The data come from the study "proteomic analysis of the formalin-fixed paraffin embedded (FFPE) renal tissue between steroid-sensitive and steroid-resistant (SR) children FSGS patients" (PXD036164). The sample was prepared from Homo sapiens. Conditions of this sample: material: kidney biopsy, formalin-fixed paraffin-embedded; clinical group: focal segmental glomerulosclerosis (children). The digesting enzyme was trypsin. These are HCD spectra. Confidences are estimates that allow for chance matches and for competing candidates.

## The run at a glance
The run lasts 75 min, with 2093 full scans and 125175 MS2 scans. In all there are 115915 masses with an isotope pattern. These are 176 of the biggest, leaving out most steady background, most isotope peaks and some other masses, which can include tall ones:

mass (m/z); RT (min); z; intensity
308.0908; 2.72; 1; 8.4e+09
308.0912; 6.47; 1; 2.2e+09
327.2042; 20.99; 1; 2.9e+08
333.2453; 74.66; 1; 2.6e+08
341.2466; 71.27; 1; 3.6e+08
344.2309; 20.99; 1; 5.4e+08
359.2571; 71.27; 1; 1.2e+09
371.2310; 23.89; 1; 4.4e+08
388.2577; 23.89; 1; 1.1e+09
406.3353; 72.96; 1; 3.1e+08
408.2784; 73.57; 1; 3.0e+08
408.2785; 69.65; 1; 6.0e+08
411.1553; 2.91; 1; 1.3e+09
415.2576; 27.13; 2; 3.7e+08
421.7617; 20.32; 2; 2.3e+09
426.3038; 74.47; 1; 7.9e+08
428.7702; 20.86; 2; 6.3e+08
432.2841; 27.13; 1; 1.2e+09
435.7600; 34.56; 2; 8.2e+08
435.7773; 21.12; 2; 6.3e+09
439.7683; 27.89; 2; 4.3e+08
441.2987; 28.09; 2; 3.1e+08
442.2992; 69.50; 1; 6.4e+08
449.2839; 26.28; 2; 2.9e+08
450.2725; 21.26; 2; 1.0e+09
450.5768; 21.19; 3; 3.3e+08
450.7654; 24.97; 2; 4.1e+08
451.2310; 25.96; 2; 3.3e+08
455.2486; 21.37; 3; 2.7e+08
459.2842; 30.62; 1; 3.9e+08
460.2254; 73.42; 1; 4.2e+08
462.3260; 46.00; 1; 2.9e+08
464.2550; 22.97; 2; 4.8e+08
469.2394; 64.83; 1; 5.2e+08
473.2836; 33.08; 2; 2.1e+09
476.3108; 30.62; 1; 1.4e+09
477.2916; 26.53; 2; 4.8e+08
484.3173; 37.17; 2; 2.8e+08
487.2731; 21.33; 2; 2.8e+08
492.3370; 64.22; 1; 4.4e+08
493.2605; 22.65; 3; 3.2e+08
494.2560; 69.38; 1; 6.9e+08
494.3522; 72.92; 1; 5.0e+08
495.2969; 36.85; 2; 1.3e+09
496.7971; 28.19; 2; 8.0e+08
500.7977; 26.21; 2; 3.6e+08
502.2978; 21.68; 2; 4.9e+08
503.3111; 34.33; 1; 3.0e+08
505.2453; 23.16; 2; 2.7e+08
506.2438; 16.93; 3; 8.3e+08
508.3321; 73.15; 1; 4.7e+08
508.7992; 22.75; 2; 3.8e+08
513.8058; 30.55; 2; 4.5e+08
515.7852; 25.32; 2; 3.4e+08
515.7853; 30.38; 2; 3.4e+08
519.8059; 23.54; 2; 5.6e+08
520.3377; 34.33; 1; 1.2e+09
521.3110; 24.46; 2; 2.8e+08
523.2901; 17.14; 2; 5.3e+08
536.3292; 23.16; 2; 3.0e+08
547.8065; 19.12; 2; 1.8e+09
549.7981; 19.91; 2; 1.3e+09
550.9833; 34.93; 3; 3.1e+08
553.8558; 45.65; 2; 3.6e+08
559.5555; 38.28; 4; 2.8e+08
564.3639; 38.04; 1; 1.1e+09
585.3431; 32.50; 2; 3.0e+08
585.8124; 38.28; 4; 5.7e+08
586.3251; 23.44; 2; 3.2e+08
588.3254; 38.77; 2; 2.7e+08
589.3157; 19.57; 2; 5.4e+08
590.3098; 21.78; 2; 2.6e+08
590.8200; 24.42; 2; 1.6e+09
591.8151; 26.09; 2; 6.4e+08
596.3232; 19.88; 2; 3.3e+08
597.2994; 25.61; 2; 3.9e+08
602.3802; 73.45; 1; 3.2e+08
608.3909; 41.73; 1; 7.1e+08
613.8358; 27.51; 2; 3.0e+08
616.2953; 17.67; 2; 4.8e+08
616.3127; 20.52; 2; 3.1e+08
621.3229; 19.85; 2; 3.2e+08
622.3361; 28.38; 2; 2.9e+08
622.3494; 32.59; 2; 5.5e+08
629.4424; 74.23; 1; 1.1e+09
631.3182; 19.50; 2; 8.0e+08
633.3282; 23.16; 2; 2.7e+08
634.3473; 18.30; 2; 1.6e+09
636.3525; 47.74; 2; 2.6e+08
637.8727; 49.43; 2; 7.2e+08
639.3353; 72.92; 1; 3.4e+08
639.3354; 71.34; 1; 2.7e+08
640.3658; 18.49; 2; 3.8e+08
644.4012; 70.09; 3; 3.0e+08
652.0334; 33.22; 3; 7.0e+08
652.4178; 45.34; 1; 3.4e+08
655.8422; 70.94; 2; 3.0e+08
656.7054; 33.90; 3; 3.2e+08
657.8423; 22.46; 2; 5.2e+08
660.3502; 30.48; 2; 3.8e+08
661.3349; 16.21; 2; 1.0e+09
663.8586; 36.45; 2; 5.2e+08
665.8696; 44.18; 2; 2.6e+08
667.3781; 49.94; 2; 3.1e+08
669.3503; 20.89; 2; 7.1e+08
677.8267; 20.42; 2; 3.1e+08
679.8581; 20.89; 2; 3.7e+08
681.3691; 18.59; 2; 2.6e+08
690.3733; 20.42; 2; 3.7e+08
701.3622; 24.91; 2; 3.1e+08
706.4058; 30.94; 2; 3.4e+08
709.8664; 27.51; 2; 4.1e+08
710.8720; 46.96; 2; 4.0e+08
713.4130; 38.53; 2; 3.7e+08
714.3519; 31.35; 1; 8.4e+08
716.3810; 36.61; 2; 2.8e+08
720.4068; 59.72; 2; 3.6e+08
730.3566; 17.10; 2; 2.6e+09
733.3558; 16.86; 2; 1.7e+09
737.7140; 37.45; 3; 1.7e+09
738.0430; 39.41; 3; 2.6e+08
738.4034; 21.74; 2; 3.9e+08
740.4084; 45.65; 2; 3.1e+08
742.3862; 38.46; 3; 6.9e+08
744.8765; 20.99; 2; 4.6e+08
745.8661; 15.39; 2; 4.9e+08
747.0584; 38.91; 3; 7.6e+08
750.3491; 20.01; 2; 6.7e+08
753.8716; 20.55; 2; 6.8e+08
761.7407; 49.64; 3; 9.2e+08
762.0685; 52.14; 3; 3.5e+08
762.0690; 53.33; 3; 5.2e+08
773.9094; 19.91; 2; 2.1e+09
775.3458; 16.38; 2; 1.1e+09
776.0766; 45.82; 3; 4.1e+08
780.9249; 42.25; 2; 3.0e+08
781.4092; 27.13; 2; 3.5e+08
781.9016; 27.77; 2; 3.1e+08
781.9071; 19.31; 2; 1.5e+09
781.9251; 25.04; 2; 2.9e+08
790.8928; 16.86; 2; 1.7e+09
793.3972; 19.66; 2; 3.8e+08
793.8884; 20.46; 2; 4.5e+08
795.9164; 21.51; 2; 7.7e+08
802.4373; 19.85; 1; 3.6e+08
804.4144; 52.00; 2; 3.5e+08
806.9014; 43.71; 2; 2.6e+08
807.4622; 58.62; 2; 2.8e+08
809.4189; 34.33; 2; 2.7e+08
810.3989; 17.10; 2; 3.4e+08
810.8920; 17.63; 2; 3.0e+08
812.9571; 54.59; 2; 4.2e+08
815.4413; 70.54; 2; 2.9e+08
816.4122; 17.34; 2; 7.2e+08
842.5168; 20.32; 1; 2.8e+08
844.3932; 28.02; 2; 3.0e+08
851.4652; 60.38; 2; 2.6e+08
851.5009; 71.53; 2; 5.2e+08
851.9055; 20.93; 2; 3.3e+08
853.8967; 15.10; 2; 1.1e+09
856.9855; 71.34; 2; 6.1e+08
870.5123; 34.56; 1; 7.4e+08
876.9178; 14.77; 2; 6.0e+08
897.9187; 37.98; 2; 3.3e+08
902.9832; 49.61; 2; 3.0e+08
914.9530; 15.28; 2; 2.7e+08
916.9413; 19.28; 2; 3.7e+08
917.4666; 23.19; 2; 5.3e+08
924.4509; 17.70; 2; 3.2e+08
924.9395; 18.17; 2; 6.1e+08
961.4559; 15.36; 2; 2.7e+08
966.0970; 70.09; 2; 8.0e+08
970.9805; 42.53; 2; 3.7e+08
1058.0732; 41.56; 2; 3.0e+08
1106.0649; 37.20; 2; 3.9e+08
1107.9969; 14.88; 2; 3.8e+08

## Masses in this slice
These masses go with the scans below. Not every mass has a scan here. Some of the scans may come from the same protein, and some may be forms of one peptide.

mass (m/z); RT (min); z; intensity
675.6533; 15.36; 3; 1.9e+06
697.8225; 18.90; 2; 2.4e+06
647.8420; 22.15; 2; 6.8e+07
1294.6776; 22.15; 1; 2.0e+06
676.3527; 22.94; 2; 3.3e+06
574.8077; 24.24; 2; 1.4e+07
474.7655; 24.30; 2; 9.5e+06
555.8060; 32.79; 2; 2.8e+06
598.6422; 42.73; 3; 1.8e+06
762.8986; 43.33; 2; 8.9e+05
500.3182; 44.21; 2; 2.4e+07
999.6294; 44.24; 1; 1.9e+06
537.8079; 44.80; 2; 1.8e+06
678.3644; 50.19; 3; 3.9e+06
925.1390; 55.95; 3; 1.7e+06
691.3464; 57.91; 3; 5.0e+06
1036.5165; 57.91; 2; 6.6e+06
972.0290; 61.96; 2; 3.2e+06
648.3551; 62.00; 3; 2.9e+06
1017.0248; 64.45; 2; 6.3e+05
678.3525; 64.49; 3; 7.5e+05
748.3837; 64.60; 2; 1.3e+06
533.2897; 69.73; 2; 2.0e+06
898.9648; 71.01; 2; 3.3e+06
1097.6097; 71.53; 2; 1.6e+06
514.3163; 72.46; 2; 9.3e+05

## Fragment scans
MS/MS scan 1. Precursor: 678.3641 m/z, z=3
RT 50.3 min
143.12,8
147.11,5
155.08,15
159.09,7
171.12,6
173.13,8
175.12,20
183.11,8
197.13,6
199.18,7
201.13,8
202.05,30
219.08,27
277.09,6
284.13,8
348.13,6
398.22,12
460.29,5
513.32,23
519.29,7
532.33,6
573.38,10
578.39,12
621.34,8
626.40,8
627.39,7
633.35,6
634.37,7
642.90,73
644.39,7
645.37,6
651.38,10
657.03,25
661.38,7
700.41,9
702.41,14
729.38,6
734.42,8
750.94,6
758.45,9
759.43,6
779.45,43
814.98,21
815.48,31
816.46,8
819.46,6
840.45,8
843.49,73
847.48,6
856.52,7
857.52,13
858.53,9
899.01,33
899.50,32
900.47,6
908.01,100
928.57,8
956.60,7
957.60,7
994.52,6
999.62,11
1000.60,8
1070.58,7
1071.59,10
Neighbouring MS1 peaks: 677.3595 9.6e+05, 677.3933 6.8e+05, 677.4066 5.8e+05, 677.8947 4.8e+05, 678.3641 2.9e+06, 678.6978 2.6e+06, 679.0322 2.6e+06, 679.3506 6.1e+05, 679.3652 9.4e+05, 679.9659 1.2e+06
Assigned peaks: 155.08 = b(2)-CH4SO; 175.12 = y(1); 219.08 = b(2); 277.09 = internal-M(ox)E; 284.13 = b(3)-CH4SO; 348.13 = b(3); 460.29 = y(4); 573.38 = y(5); 578.39 = y(10)++; 642.90 = y(11)++; 657.03 = precursor-CH4SO+++; 700.41 = y(12)++; 702.41 = y(6); 750.94 = y(13)++; 779.45 = y(14)++; 814.98 = y(15)++; 815.48 = y(15)++ isotope; 843.49 = y(16)++; 899.50 = y(17)-NH3++; 908.01 = y(17)++; 928.57 = y(8); 999.62 = y(9)
Proposed sequence: AM(ox)EGAGTDEK(me2)ALIEILATR (90%)

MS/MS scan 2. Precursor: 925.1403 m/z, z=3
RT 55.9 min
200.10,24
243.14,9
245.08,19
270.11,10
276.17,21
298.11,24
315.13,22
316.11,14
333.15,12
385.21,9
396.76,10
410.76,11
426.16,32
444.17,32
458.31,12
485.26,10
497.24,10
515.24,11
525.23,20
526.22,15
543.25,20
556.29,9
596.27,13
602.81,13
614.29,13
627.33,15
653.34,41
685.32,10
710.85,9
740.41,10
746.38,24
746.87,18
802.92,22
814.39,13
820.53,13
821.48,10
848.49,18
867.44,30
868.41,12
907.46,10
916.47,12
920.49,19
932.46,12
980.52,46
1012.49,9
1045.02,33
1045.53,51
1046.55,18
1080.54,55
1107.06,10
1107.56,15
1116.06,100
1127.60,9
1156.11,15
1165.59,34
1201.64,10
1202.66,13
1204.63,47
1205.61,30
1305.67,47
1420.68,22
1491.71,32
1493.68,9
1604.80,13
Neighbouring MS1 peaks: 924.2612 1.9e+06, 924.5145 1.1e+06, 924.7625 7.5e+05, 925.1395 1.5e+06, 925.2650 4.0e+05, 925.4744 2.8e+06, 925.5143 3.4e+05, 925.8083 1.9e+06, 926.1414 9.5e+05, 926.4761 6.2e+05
Assigned peaks: 200.10 = internal-AQ; 243.14 = internal-EI; 245.08 = b(2); 276.17 = y(2); 298.11 = b(3)-H2O; 315.13 = internal-DAQ; 316.11 = b(3); 385.21 = internal-AAEI; 426.16 = b(4)-H2O; 444.17 = b(4); 525.23 = b(5)-H2O; 526.22 = b(5)-NH3; 543.25 = b(5); 596.27 = b(6)-H2O; 602.81 = y(11)++; 614.29 = b(6); 653.34 = y(12)++; 685.32 = b(7); 710.85 = y(13)++; 746.38 = y(14)++; 802.92 = y(15)++; 848.49 = y(7); 867.44 = y(16)++; 980.52 = y(18)++; 1045.02 = y(19)++; 1045.53 = y(19)++ isotope; 1080.54 = y(20)++; 1107.06 = y(21)-H2O++; 1107.56 = y(10); 1116.06 = y(21)++; 1165.59 = y(22)++; 1204.63 = y(11); 1305.67 = y(12); 1420.68 = y(13); 1491.71 = y(14); 1604.80 = y(15)
Proposed sequence: EDAQVAAEILEIADTPSGDK(me)TSLETR (65%); else EDAQVAAEILEIADTPSGDKTSLE(me)TR (20%); else none of these (15%)
The fragments leave the site open.

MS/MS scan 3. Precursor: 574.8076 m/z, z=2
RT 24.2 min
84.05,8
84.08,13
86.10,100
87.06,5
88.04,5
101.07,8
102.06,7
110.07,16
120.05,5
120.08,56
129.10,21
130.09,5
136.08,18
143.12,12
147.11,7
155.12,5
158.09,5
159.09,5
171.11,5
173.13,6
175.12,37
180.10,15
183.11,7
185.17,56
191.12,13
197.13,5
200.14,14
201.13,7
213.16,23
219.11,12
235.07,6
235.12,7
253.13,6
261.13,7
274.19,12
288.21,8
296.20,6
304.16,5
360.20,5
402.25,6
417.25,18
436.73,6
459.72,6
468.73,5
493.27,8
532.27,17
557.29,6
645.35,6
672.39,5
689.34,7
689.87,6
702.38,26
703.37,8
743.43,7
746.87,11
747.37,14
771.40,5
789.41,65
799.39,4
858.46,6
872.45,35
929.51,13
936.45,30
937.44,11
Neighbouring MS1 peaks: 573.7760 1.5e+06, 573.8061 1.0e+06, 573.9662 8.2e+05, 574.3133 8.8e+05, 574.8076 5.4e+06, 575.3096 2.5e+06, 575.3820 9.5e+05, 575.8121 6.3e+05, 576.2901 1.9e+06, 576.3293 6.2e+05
Assigned peaks: 84.05 = imm(E-H2O); 86.10 = imm(L/I); 88.04 = imm(D); 102.06 = imm(E); 143.12 = internal-GL-CO; 158.09 = y(1)-NH3; 171.11 = internal-GL; 175.12 = y(1); 185.17 = a(2); 213.16 = b(2); 235.07 = internal-M(ox)S; 261.13 = internal-LM(ox); 296.20 = b(3)-CH4SO; 304.16 = y(2); 360.20 = b(3); 417.25 = y(3); 436.73 = y(8)-CH4SO++; 459.72 = y(8)-H2O++; 468.73 = y(8)++; 532.27 = y(4); 645.35 = y(5); 702.38 = y(6); 771.40 = y(7)-H2O; 789.41 = y(7); 872.45 = y(8)-CH4SO; 936.45 = y(8)
Proposed sequence: VLM(ox)SGLDLER (99%)

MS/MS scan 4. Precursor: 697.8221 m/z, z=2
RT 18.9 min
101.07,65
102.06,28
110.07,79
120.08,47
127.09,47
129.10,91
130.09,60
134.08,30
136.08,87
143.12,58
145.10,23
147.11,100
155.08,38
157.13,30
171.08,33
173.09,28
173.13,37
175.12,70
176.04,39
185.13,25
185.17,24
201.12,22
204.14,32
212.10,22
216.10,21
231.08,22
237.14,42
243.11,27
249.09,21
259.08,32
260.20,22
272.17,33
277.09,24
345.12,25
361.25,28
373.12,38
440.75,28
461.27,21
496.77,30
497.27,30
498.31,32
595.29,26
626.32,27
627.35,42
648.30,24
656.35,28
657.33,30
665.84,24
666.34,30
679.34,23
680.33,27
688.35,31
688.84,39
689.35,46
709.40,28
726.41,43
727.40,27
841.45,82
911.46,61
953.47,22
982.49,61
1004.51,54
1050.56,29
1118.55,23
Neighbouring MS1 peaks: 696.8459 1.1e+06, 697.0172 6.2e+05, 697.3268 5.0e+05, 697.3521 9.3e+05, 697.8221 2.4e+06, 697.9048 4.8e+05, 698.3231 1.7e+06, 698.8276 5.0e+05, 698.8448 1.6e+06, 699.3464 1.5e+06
Assigned peaks: 102.06 = imm(E); 110.07 = imm(H); 129.10 = y(1)-H2O; 130.09 = y(1)-NH3; 136.08 = imm(Y); 147.11 = y(1); 176.04 = b(1); 249.09 = a(2); 259.08 = b(2)-H2O; 260.20 = y(2); 277.09 = b(2); 361.25 = y(3); 373.12 = b(3)-H2O; 498.31 = y(4); 627.35 = y(5); 709.40 = y(6)-NH3; 726.41 = y(6); 841.45 = y(7); 1004.51 = y(8); 1118.55 = y(9)
Proposed sequence: (fo)-M(ox)TNYDVEHTIK (90%)

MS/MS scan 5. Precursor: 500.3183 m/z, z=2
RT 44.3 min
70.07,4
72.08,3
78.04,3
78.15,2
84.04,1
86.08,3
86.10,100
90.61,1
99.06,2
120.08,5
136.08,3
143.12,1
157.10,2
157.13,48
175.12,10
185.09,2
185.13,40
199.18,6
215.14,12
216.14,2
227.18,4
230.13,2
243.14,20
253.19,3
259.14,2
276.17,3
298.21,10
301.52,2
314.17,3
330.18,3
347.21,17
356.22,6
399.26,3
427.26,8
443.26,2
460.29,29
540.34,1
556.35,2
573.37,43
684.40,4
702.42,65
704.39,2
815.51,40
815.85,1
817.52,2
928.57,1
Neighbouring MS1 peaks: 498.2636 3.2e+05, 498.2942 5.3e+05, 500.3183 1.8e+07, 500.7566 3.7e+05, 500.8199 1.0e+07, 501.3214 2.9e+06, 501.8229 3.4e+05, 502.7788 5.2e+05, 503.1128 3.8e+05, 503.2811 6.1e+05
Compared with scan 1, this peptide measures about 1033.45 Da lighter. Shared peaks include that scan's y(1), y(4), y(5) and y(6).
Assigned peaks: 84.04 = imm(E-H2O); 86.10 = imm(L/I); 157.13 = a(2); 175.12 = y(1); 185.13 = b(2); 199.18 = internal-LI-CO; 215.14 = internal-IE-CO; 227.18 = internal-LI; 243.14 = internal-IE; 259.14 = y(2)-NH3; 276.17 = y(2); 298.21 = b(3); 330.18 = y(3)-NH3; 347.21 = y(3); 356.22 = internal-LIE; 399.26 = a(4); 427.26 = b(4); 443.26 = y(4)-NH3; 460.29 = y(4); 540.34 = b(5); 556.35 = y(5)-NH3; 573.37 = y(5); 684.40 = y(6)-H2O; 702.42 = y(6); 815.51 = y(7)
Proposed sequence: ALIEILATR (99%)

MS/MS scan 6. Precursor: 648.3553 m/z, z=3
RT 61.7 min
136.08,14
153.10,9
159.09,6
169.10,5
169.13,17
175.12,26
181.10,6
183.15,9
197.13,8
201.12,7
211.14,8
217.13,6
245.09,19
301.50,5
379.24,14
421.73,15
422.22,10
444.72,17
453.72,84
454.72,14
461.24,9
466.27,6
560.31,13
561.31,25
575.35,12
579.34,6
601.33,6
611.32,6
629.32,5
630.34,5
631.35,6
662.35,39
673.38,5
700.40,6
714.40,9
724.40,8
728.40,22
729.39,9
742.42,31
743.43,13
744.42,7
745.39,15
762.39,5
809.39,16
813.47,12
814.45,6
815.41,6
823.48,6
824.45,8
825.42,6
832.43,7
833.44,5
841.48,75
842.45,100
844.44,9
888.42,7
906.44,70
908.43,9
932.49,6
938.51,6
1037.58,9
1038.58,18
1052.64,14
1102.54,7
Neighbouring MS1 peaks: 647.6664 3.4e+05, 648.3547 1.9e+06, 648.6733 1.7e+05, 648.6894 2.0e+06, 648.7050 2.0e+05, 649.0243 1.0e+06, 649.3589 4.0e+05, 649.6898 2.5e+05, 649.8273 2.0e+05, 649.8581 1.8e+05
Assigned peaks: 136.08 = imm(Y); 169.13 = internal-VP-CO; 175.12 = y(1); 183.15 = a(2); 197.13 = internal-VP; 201.12 = internal-LS; 211.14 = b(2); 379.24 = b(4); 444.72 = y(8)-H2O++; 453.72 = y(8)++; 461.24 = internal-PLSY; 466.27 = internal-PAPLS; 662.35 = y(6); 724.40 = b(7)-H2O; 742.42 = b(7); 745.39 = y(7)-CH4SO; 809.39 = y(7); 823.48 = b(8)-H2O; 841.48 = b(8); 888.42 = y(8)-H2O; 906.44 = y(8)
Proposed sequence: LPAPLSYVPVPM(ox)TGLTDR (99%)

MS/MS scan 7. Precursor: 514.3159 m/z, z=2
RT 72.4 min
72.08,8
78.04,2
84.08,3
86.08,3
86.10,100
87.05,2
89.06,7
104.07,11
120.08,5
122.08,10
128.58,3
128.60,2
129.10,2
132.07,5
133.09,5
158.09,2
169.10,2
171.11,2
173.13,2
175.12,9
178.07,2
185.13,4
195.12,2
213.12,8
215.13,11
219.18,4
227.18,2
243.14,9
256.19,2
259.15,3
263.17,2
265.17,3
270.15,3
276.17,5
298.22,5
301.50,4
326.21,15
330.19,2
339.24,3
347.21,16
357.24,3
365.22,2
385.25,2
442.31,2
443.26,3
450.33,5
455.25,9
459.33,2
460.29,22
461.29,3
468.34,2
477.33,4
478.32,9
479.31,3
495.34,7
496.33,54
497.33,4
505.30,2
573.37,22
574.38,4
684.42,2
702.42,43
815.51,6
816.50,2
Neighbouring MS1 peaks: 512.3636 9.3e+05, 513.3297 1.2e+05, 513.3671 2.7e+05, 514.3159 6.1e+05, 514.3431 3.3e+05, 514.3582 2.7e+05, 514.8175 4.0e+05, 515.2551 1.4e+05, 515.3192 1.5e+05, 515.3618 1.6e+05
Compared with scan 5, the neutral mass is about 28.00 Da heavier. The peaks in common include that scan's y(1), y(2), y(3), y(4), y(5), y(6) and y(7). Moved by the same mass: that scan's b(2) to 213.12, b(3) to 326.21, b(4) to 455.25.
Assigned peaks: 86.10 = imm(L/I); 158.09 = y(1)-NH3; 175.12 = y(1); 185.13 = a(2); 195.12 = b(2)-H2O; 213.12 = b(2); 227.18 = internal-LI; 243.14 = internal-IE; 276.17 = y(2); 298.22 = a(3); 326.21 = b(3); 330.19 = y(3)-NH3; 347.21 = y(3); 443.26 = y(4)-NH3; 455.25 = b(4); 460.29 = y(4); 505.30 = precursor-H2O++; 573.37 = y(5); 684.42 = y(6)-H2O; 702.42 = y(6); 815.51 = y(7)
Proposed sequence: (fo)-ALIEILATR (90%)

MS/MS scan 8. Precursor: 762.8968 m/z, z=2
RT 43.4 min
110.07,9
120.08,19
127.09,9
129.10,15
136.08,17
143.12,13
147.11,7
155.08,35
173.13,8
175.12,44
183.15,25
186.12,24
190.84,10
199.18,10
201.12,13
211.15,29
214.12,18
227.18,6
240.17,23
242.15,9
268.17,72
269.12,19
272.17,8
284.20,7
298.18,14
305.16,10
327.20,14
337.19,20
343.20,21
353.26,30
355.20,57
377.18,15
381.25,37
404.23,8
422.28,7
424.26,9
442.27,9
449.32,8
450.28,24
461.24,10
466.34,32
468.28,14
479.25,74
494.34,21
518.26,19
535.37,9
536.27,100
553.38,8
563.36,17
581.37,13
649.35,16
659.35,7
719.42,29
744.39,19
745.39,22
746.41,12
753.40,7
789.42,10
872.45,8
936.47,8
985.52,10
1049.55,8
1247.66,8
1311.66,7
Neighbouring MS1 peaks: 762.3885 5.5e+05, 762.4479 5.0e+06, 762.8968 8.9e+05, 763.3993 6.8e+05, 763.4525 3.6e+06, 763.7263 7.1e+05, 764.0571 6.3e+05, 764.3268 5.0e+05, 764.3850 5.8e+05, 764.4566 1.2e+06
Assigned peaks: 136.08 = imm(Y); 175.12 = y(1); 186.12 = a(2); 214.12 = b(2); 377.18 = b(3); 789.42 = y(7); 872.45 = y(8)-CH4SO; 1049.55 = y(9); 1311.66 = y(11)
Proposed sequence: (cam)-GVYVLM(ox)SGLDLER (35%); else none of these (65%)

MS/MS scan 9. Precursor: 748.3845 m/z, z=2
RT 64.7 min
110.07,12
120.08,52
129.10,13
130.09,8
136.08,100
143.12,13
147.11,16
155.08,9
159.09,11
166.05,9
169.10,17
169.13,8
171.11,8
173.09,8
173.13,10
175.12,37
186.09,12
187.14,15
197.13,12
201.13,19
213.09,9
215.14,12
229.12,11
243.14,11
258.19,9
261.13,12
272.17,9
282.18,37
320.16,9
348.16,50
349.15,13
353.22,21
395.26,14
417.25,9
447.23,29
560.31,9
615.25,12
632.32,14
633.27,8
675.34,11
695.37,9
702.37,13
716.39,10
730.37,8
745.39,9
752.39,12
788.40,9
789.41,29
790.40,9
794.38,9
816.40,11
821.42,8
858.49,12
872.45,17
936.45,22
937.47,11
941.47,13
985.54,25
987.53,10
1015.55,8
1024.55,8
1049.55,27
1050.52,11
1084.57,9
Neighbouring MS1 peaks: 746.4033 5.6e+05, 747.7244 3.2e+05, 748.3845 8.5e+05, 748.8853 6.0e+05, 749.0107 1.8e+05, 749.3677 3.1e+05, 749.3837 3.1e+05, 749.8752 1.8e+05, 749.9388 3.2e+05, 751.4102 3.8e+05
Against scan 3, this peptide measures about 347.15 Da heavier. The peaks in common include scan 3's y(1), y(3), y(6), y(7) and y(8). Shifted by that mass: scan 3's b(2) to 560.31 (b(5) here).
Assigned peaks: 136.08 = imm(Y); 175.12 = y(1); 320.16 = a(3); 348.16 = b(3); 417.25 = y(3); 447.23 = b(4); 560.31 = b(5); 702.37 = y(6); 789.41 = y(7); 794.38 = b(7); 872.45 = y(8)-CH4SO; 936.45 = y(8); 985.54 = y(9)-CH4SO
Proposed sequence: (fo)-GVYVLM(ox)SGLDLER (85%); else none of these (15%)

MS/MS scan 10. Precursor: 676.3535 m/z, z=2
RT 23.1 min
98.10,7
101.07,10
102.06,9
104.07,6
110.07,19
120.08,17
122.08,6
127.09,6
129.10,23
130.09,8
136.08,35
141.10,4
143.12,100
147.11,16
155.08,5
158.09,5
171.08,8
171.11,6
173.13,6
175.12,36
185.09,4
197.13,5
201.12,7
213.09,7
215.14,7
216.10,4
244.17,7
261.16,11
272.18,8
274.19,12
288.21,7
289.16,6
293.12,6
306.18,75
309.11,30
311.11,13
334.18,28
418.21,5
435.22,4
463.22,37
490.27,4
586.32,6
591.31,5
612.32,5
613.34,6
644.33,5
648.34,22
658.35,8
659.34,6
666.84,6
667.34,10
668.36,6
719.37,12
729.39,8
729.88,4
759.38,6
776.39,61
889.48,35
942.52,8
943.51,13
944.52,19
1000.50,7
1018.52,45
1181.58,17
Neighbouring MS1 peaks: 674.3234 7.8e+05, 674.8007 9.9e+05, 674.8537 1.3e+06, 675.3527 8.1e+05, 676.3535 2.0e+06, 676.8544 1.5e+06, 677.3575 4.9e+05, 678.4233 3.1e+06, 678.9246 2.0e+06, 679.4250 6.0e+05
Assigned peaks: 102.06 = imm(E); 136.08 = imm(Y); 143.12 = a(1); 158.09 = y(1)-NH3; 171.11 = b(1); 175.12 = y(1); 274.19 = y(2); 293.12 = internal-YE; 306.18 = a(2); 334.18 = b(2); 435.22 = a(3); 463.22 = b(3); 490.27 = y(4); 591.31 = y(5); 648.34 = y(6); 667.34 = precursor-H2O++; 719.37 = y(7); 776.39 = y(8); 889.48 = y(9); 1000.50 = y(10)-H2O; 1018.52 = y(10); 1181.58 = y(11)
Proposed sequence: (cam)-LYEIGAGTSEVR (85%); else none of these (15%)

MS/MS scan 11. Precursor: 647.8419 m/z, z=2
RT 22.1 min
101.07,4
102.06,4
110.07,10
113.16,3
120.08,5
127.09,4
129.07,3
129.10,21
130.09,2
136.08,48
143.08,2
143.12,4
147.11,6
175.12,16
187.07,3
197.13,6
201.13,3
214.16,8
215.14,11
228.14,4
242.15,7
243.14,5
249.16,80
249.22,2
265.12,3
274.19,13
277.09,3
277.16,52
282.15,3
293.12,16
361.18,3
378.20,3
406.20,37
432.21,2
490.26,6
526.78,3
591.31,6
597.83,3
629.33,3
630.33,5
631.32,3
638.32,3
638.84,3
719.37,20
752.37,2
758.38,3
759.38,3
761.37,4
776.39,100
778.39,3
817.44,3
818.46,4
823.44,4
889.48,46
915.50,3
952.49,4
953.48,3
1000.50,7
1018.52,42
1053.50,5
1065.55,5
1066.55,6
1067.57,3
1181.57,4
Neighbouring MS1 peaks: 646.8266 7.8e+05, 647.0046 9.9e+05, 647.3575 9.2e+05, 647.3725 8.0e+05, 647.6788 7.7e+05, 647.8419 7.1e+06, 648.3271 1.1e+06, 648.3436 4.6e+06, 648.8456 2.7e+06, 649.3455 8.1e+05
Against scan 10, this peptide measures about 57.02 Da lighter. Shared peaks include scan 10's y(1), y(2), y(4), y(5), y(7), y(8), y(9) and y(10). Moved by the same mass: scan 10's b(2) to 277.16, b(3) to 406.20.
Assigned peaks: 101.07 = internal-GA-CO; 102.06 = imm(E); 129.07 = internal-GA; 136.08 = imm(Y); 175.12 = y(1); 242.15 = internal-IGA; 249.16 = a(2); 265.12 = internal-YE-CO; 274.19 = y(2); 277.16 = b(2); 293.12 = internal-YE; 378.20 = a(3); 406.20 = b(3); 490.26 = y(4); 591.31 = y(5); 629.33 = b(6)-H2O; 638.84 = precursor-H2O++; 719.37 = y(7); 758.38 = y(8)-H2O; 776.39 = y(8); 889.48 = y(9); 1000.50 = y(10)-H2O; 1018.52 = y(10)
Proposed sequence: LYEIGAGTSEVR (99%)

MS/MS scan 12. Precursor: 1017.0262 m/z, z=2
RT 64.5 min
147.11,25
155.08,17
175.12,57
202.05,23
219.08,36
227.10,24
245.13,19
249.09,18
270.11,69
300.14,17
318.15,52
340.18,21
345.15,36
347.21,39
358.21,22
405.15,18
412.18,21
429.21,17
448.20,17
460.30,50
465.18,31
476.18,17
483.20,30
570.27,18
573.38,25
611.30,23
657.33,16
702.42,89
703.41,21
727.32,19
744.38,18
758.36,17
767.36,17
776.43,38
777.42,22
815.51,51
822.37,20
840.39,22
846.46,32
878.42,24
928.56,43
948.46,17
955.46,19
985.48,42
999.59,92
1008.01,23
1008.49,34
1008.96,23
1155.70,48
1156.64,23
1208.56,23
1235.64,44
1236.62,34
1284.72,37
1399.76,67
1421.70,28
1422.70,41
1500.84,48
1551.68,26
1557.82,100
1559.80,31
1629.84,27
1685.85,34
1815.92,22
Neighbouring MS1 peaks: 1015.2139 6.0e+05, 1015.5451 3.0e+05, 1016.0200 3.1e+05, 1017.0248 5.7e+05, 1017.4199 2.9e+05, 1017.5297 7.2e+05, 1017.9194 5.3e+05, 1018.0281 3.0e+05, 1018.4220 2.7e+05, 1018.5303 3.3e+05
Same neutral mass as scan 1, at another charge, but 14 min later. A modification may sit on another residue here, which would move the fragments between the two sites. Recurring here: scan 1's b(2), y(1), y(5) and y(6).
Assigned peaks: 155.08 = b(2)-CH4SO; 175.12 = y(1); 219.08 = b(2); 347.21 = y(3); 405.15 = b(4); 476.18 = b(5); 573.38 = y(5); 702.42 = y(6); 815.51 = y(7); 1008.01 = precursor-H2O++; 1008.49 = precursor-NH3++; 1155.70 = y(10); 1399.76 = y(12); 1500.84 = y(13); 1557.82 = y(14)
Proposed sequence: AM(ox)EGAGTDEK(fo)ALIEILATR (90%)

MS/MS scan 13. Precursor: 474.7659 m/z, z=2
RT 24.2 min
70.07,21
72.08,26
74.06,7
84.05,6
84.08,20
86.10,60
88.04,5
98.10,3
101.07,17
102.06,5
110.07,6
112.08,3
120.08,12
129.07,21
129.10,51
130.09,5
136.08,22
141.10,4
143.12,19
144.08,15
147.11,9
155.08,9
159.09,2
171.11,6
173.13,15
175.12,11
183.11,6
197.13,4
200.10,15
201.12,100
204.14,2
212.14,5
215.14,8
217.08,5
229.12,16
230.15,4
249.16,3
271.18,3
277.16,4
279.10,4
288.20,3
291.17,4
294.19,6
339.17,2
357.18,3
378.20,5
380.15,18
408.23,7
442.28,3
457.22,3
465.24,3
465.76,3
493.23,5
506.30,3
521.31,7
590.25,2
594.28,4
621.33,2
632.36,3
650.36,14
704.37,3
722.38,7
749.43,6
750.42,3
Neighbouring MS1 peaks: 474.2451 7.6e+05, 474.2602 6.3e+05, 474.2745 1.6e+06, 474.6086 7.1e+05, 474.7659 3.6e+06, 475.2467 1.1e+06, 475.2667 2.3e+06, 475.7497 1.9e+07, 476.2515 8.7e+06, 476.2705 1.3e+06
Assigned peaks: 72.08 = imm(V); 84.05 = imm(E-H2O); 84.08 = imm(K-NH3); 86.10 = imm(L/I); 101.07 = a(2); 102.06 = imm(E); 120.08 = imm(F); 129.07 = b(2); 129.10 = y(1)-H2O; 130.09 = y(1)-NH3; 147.11 = y(1); 200.10 = b(3); 277.16 = y(2)-NH3; 294.19 = y(2); 339.17 = internal-EIN-H2O; 357.18 = internal-EIN; 408.23 = y(3); 465.76 = precursor-H2O++; 521.31 = y(4); 632.36 = y(5)-H2O; 650.36 = y(5); 749.43 = y(6)
Proposed sequence: GAAVEINFK (99%)

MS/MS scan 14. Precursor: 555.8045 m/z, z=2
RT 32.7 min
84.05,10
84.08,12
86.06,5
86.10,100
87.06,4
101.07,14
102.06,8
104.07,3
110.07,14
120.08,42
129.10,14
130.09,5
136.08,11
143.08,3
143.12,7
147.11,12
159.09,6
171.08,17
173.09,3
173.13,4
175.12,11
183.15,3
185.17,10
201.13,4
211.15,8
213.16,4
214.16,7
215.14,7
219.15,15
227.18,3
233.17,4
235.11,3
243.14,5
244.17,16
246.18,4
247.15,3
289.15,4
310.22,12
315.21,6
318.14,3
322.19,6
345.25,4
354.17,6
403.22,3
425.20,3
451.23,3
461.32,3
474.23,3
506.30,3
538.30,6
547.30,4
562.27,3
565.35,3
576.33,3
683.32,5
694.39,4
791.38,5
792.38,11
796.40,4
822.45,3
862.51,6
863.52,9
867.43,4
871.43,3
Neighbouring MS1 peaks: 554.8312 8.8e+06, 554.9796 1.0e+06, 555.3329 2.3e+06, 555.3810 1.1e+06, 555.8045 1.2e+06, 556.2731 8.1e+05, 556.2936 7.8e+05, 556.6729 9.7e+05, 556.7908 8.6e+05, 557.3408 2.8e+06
Assigned peaks: 84.05 = imm(E-H2O); 84.08 = imm(K-NH3); 86.10 = imm(L/I); 101.07 = imm(Q); 102.06 = imm(E); 110.07 = imm(H); 120.08 = imm(F); 129.10 = y(1)-H2O; 130.09 = y(1)-NH3; 147.11 = y(1); 244.17 = y(2); 289.15 = b(2); 315.21 = y(3); 322.19 = internal-HLA; 403.22 = y(7)-NH3++; 451.23 = internal-EHLA; 474.23 = b(8)-NH3++; 547.30 = precursor-NH3++; 565.35 = y(5); 683.32 = b(5); 694.39 = y(6); 796.40 = b(6); 822.45 = y(7); 867.43 = b(7)
Proposed sequence: (fo)-FLQEHLAPK (85%); else none of these (15%)

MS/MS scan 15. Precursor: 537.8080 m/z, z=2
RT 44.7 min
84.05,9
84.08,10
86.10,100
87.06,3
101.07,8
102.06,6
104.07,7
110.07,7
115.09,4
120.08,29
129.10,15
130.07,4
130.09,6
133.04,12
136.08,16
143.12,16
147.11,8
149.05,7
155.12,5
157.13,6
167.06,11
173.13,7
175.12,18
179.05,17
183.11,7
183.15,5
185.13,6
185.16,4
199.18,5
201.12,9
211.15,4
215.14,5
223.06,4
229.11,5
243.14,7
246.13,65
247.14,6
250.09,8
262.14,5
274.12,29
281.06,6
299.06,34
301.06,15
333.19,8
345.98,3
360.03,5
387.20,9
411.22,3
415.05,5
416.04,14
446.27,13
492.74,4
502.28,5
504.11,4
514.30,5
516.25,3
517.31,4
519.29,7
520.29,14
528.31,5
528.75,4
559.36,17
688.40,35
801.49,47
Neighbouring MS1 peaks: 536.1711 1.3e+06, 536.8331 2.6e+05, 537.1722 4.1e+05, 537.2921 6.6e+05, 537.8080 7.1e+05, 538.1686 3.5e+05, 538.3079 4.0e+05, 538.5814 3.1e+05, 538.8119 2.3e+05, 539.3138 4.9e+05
Assigned peaks: 84.05 = imm(E-H2O); 86.10 = imm(L/I); 102.06 = imm(E); 133.04 = a(1); 157.13 = internal-LA-CO; 175.12 = y(1); 185.13 = internal-LA; 215.14 = internal-IE-CO; 243.14 = internal-IE; 246.13 = a(2); 274.12 = b(2); 333.19 = y(3); 387.20 = b(3); 446.27 = y(4); 516.25 = b(4); 559.36 = y(5); 688.40 = y(6); 801.49 = y(7)
Proposed sequence: C(cam)LIEILASR (99%)

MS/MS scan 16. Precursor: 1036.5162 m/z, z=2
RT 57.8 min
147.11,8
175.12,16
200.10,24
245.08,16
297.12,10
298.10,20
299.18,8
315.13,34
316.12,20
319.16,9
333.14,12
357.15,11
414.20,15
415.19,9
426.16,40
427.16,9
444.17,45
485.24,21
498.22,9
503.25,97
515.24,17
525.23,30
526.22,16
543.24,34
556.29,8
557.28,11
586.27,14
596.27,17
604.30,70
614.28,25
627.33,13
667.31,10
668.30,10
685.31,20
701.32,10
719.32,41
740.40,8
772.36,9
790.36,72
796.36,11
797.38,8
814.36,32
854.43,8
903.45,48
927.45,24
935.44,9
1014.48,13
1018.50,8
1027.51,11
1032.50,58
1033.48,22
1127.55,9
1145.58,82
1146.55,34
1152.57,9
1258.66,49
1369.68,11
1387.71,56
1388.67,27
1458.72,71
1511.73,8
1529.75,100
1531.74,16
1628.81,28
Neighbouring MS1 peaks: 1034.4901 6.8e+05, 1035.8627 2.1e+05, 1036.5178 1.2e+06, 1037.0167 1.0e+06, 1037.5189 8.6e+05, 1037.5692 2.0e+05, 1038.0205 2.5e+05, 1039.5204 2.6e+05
Assigned peaks: 147.11 = y(1); 200.10 = internal-AQ; 245.08 = b(2); 298.10 = b(3)-H2O; 315.13 = internal-DAQ; 316.12 = b(3); 319.16 = y(3); 414.20 = internal-DAQV; 426.16 = b(4)-H2O; 444.17 = b(4); 485.24 = y(5)-H2O; 503.25 = y(5); 525.23 = b(5)-H2O; 526.22 = b(5)-NH3; 543.24 = b(5); 586.27 = y(6)-H2O; 596.27 = b(6)-H2O; 604.30 = y(6); 614.28 = b(6); 667.31 = b(7)-H2O; 668.30 = b(7)-NH3; 685.31 = b(7); 701.32 = y(7)-H2O; 719.32 = y(7); 772.36 = y(8)-H2O; 790.36 = y(8); 796.36 = b(8)-H2O; 814.36 = b(8); 903.45 = y(9); 927.45 = b(9); 1014.48 = y(10)-H2O; 1027.51 = precursor-H2O++; 1032.50 = y(10); 1127.55 = y(11)-H2O; 1145.58 = y(11); 1258.66 = y(12); 1369.68 = y(13)-H2O; 1387.71 = y(13); 1458.72 = y(14); 1529.75 = y(15); 1628.81 = y(16)
Proposed sequence: EDAQVAAEILEIADTPSGDK (99%)

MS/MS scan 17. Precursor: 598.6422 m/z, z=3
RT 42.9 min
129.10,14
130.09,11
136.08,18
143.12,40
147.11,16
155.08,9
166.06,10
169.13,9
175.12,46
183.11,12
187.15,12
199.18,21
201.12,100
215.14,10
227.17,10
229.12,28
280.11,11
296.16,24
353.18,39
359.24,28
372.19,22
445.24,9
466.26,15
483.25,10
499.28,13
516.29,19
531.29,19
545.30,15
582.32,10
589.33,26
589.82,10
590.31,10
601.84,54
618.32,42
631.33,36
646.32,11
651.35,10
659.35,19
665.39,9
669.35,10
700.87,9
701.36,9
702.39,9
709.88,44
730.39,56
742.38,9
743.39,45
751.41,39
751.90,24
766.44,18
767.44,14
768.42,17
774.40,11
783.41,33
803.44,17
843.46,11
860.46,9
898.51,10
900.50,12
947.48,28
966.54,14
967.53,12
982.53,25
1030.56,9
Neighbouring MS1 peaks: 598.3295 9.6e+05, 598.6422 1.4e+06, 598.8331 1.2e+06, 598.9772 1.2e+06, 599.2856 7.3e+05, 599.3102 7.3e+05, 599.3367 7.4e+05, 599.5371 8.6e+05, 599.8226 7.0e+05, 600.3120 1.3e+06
Assigned peaks: 175.12 = y(1); 201.12 = a(2); 229.12 = b(2); 359.24 = y(3); 531.29 = y(5); 545.30 = y(10)++; 601.84 = y(11)++; 618.32 = y(6); 659.35 = y(12)++; 700.87 = y(13)-H2O++; 701.36 = y(13)-NH3++; 709.88 = y(13)++; 774.40 = y(14)-H2O++; 860.46 = y(8); 947.48 = y(9)
Proposed sequence: DLM(ox)TDLK(me)SEISGDLAR (90%)

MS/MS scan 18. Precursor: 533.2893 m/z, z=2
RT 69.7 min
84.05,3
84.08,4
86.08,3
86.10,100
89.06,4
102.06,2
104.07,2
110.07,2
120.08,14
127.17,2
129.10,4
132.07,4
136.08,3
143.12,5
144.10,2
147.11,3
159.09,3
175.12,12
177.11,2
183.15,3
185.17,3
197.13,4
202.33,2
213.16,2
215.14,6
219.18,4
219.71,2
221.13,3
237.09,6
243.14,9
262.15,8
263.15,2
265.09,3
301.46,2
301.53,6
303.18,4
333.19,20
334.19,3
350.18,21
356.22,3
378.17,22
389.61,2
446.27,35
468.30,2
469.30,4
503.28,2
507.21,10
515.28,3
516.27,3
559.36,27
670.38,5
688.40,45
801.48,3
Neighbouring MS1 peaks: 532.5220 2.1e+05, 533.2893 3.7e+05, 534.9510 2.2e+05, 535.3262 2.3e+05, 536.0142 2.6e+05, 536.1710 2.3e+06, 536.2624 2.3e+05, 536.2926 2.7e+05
Compared with scan 15, the neutral mass is about 9.04 Da lighter. The peaks in common include scan 15's y(1), y(3), y(4), y(5), y(6) and y(7). Moved by the same mass: that scan's b(2) to 265.09, b(3) to 378.17, b(4) to 507.21.
Assigned peaks: 84.05 = imm(E-H2O); 86.10 = imm(L/I); 102.06 = imm(E); 175.12 = y(1); 215.14 = internal-IE-CO; 237.09 = a(2); 243.14 = internal-IE; 262.15 = y(2); 265.09 = b(2); 333.19 = y(3); 350.18 = a(3); 356.22 = internal-LIE; 378.17 = b(3); 446.27 = y(4); 507.21 = b(4); 559.36 = y(5); 670.38 = y(6)-H2O; 688.40 = y(6); 801.48 = y(7)
Proposed sequence: C(triox)LIEILASR (85%); else none of these (15%)

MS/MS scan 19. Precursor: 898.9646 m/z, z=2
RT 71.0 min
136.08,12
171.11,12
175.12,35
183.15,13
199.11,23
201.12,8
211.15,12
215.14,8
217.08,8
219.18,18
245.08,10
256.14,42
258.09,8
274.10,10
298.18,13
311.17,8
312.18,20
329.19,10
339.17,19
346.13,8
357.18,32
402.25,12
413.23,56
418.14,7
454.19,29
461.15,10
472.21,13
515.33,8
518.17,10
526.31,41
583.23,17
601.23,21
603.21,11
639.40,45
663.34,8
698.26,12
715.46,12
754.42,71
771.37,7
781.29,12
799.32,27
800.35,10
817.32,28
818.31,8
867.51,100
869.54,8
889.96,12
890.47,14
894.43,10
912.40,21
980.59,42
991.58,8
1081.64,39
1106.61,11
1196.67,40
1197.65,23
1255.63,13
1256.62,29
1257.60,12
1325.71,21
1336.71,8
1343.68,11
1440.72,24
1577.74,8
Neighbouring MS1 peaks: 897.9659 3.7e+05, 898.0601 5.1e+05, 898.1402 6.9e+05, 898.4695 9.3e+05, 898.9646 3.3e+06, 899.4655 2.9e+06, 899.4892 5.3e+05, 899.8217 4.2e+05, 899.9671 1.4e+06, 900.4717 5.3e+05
Assigned peaks: 171.11 = a(2); 175.12 = y(1); 199.11 = b(2); 217.08 = internal-TD; 245.08 = internal-DE; 274.10 = internal-GTD; 312.18 = y(2); 329.19 = a(4); 339.17 = b(4)-H2O; 346.13 = internal-TDE; 357.18 = b(4); 413.23 = y(3); 454.19 = b(5)-H2O; 472.21 = b(5); 526.31 = y(4); 639.40 = y(5); 754.42 = y(6); 799.32 = b(8)-H2O; 817.32 = b(8); 867.51 = y(7); 889.96 = precursor-H2O++; 912.40 = b(9)-H2O; 980.59 = y(8); 1081.64 = y(9); 1196.67 = y(10); 1325.71 = y(11)
Proposed sequence: (fo)-GLGTDEDTIIDIITHR (90%)

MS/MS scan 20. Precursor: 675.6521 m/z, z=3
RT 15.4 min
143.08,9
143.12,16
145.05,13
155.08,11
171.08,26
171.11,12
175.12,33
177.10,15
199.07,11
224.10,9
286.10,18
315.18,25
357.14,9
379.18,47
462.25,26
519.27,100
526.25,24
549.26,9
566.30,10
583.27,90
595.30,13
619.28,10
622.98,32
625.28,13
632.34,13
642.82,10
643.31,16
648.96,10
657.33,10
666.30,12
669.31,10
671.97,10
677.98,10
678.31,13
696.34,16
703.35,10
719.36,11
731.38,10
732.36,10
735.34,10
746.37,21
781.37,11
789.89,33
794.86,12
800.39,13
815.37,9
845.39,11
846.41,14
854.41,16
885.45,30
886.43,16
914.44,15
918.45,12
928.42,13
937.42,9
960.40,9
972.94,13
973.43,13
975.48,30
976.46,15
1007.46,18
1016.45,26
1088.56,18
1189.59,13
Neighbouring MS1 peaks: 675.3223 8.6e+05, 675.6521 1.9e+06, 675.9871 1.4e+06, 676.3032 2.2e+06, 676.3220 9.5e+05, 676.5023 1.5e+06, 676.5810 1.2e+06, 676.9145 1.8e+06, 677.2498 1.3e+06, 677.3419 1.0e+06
Assigned peaks: 175.12 = y(1); 199.07 = b(2)-H2O; 595.30 = y(10)++; 746.37 = y(13)++; 781.37 = y(14)-NH3++; 789.89 = y(14)++; 845.39 = y(15)-H2O++; 854.41 = y(15)++; 975.48 = y(8); 1088.56 = y(9); 1189.59 = y(10)
Proposed sequence: ESTESSNTTIEDEDVK(me)AR (15%); else ESTESSNTTIE(me)DEDVKAR (5%); else ESTESSNTTIEDE(me)DVKAR (5%); else none of these (75%)
The fragments leave the site open.

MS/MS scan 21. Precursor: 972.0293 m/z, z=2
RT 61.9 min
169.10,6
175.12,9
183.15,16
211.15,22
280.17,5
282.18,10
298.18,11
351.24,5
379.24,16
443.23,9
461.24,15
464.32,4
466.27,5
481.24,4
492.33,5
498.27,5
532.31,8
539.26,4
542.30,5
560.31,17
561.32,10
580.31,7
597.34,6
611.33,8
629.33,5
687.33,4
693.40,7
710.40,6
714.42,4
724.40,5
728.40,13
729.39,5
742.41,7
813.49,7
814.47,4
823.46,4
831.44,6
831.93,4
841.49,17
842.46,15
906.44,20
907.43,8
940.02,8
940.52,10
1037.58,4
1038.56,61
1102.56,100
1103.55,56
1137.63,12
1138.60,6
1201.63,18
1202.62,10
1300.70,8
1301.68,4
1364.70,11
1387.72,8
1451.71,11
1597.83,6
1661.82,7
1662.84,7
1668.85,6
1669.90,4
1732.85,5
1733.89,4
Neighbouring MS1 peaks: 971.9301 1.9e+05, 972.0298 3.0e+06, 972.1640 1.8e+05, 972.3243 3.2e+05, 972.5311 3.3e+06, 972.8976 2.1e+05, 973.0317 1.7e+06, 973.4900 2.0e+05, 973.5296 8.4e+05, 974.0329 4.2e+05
Same neutral mass as scan 6, in a different charge state and at about the same time. Shared peaks include that scan's b(2), b(4), b(8), y(1) and y(8).
Assigned peaks: 175.12 = y(1); 183.15 = a(2); 211.15 = b(2); 280.17 = internal-PLS-H2O; 282.18 = b(3); 298.18 = internal-PLS; 351.24 = a(4); 379.24 = b(4); 461.24 = internal-PLSY; 466.27 = internal-PAPLS; 492.33 = b(5); 560.31 = internal-PLSYV; 629.33 = internal-PAPLSY; 813.49 = a(8); 831.44 = y(15)++; 841.49 = b(8); 906.44 = y(8); 1038.56 = y(10)-CH4SO; 1102.56 = y(10); 1137.63 = y(11)-CH4SO; 1201.63 = y(11); 1300.70 = y(12)-CH4SO; 1364.70 = y(12); 1387.72 = y(13)-CH4SO
Proposed sequence: LPAPLSYVPVPM(ox)TGLTDR (99%)

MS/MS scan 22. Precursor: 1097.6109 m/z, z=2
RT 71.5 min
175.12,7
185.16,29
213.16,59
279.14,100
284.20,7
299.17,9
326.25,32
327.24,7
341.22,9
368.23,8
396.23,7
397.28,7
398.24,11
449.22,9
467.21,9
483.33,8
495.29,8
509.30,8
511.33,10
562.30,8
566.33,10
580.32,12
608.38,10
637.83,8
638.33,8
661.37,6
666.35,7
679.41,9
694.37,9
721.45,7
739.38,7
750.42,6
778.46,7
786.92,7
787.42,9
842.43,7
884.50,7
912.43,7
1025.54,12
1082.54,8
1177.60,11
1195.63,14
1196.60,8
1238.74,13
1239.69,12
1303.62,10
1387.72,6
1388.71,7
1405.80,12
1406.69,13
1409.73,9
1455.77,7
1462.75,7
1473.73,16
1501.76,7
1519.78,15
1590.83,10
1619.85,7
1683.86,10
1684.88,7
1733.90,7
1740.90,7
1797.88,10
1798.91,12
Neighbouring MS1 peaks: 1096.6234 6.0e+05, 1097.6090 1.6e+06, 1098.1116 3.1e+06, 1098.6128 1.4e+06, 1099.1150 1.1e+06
Assigned peaks: 185.16 = a(2); 213.16 = b(2); 279.14 = y(2); 284.20 = internal-VLA; 299.17 = internal-QAV; 326.25 = b(3); 397.28 = b(4); 483.33 = a(6); 511.33 = b(6); 608.38 = b(7); 721.45 = b(8); 842.43 = y(15)++; 1303.62 = y(11); 1473.73 = y(13); 1683.86 = y(15); 1684.88 = b(17)-NH3; 1740.90 = y(16)
Proposed sequence: LVLAGGPLGLM(ox)QAVLDHTIPY (85%); else none of these (15%)

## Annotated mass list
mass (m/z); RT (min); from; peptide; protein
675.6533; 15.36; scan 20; ESTESSNTTIEDEDVK(me)AR (only a guess); CAMK2D, if the peptide is right
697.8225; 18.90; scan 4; (fo)-M(ox)TNYDVEHTIK; ANXA6
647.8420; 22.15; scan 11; LYEIGAGTSEVR; IVD
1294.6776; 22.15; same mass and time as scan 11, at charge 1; LYEIGAGTSEVR; IVD
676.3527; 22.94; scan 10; (cam)-LYEIGAGTSEVR; IVD
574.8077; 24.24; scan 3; VLM(ox)SGLDLER; IVD
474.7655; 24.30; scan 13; GAAVEINFK; UGT2A3
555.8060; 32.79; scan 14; (fo)-FLQEHLAPK; IVD
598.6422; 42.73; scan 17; DLM(ox)TDLK(me)SEISGDLAR; ANXA6
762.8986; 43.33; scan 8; (cam)-GVYVLM(ox)SGLDLER (only a guess); IVD, if the peptide is right
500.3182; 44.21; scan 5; ALIEILATR; ANXA6
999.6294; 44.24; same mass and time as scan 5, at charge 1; ALIEILATR; ANXA6
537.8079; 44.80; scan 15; C(cam)LIEILASR; ANXA6 (or a close relative)
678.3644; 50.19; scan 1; AM(ox)EGAGTDEK(me2)ALIEILATR; ANXA6
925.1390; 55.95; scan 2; EDAQVAAEILEIADTPSGDK(me)TSLETR (site uncertain); ANXA6
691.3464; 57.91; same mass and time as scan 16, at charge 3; EDAQVAAEILEIADTPSGDK; ANXA6
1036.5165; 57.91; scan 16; EDAQVAAEILEIADTPSGDK; ANXA6
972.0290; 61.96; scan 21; LPAPLSYVPVPM(ox)TGLTDR; UGT2A3
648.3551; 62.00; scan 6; LPAPLSYVPVPM(ox)TGLTDR; UGT2A3
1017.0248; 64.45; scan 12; AM(ox)EGAGTDEK(fo)ALIEILATR; ANXA6
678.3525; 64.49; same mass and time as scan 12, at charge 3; AM(ox)EGAGTDEK(fo)ALIEILATR; ANXA6
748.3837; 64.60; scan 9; (fo)-GVYVLM(ox)SGLDLER; IVD
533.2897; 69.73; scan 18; C(triox)LIEILASR; ANXA6 (or a close relative)
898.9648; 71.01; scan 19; (fo)-GLGTDEDTIIDIITHR; ANXA6
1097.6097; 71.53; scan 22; LVLAGGPLGLM(ox)QAVLDHTIPY; IVD
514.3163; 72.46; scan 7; (fo)-ALIEILATR; ANXA6

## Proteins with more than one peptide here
- Scans 1, 2, 4, 5, 7, 12, 15, 16, 17, 18 and 19: 8 peptides of Annexin A6 (ANXA6, P08133). These scans cover residues 114-122, 378-393, 412-427, 447-465, 521-546 and 569-579 of its 673 residues. 1 of the peptides could also come from a close relative.
- Scans 3, 9, 10, 11, 14 and 22: 5 peptides of Isovaleryl-CoA dehydrogenase, mitochondrial (IVD, P26440). These scans cover residues 59-67, 275-308 and 402-413 of its 426 residues. Scan 8 may belong here too.
- Scans 6, 13 and 21: 2 peptides of UDP-glucuronosyltransferase 2A3 (UGT2A3, Q6UWM9). These scans cover residues 185-202 and 408-416 of its 527 residues.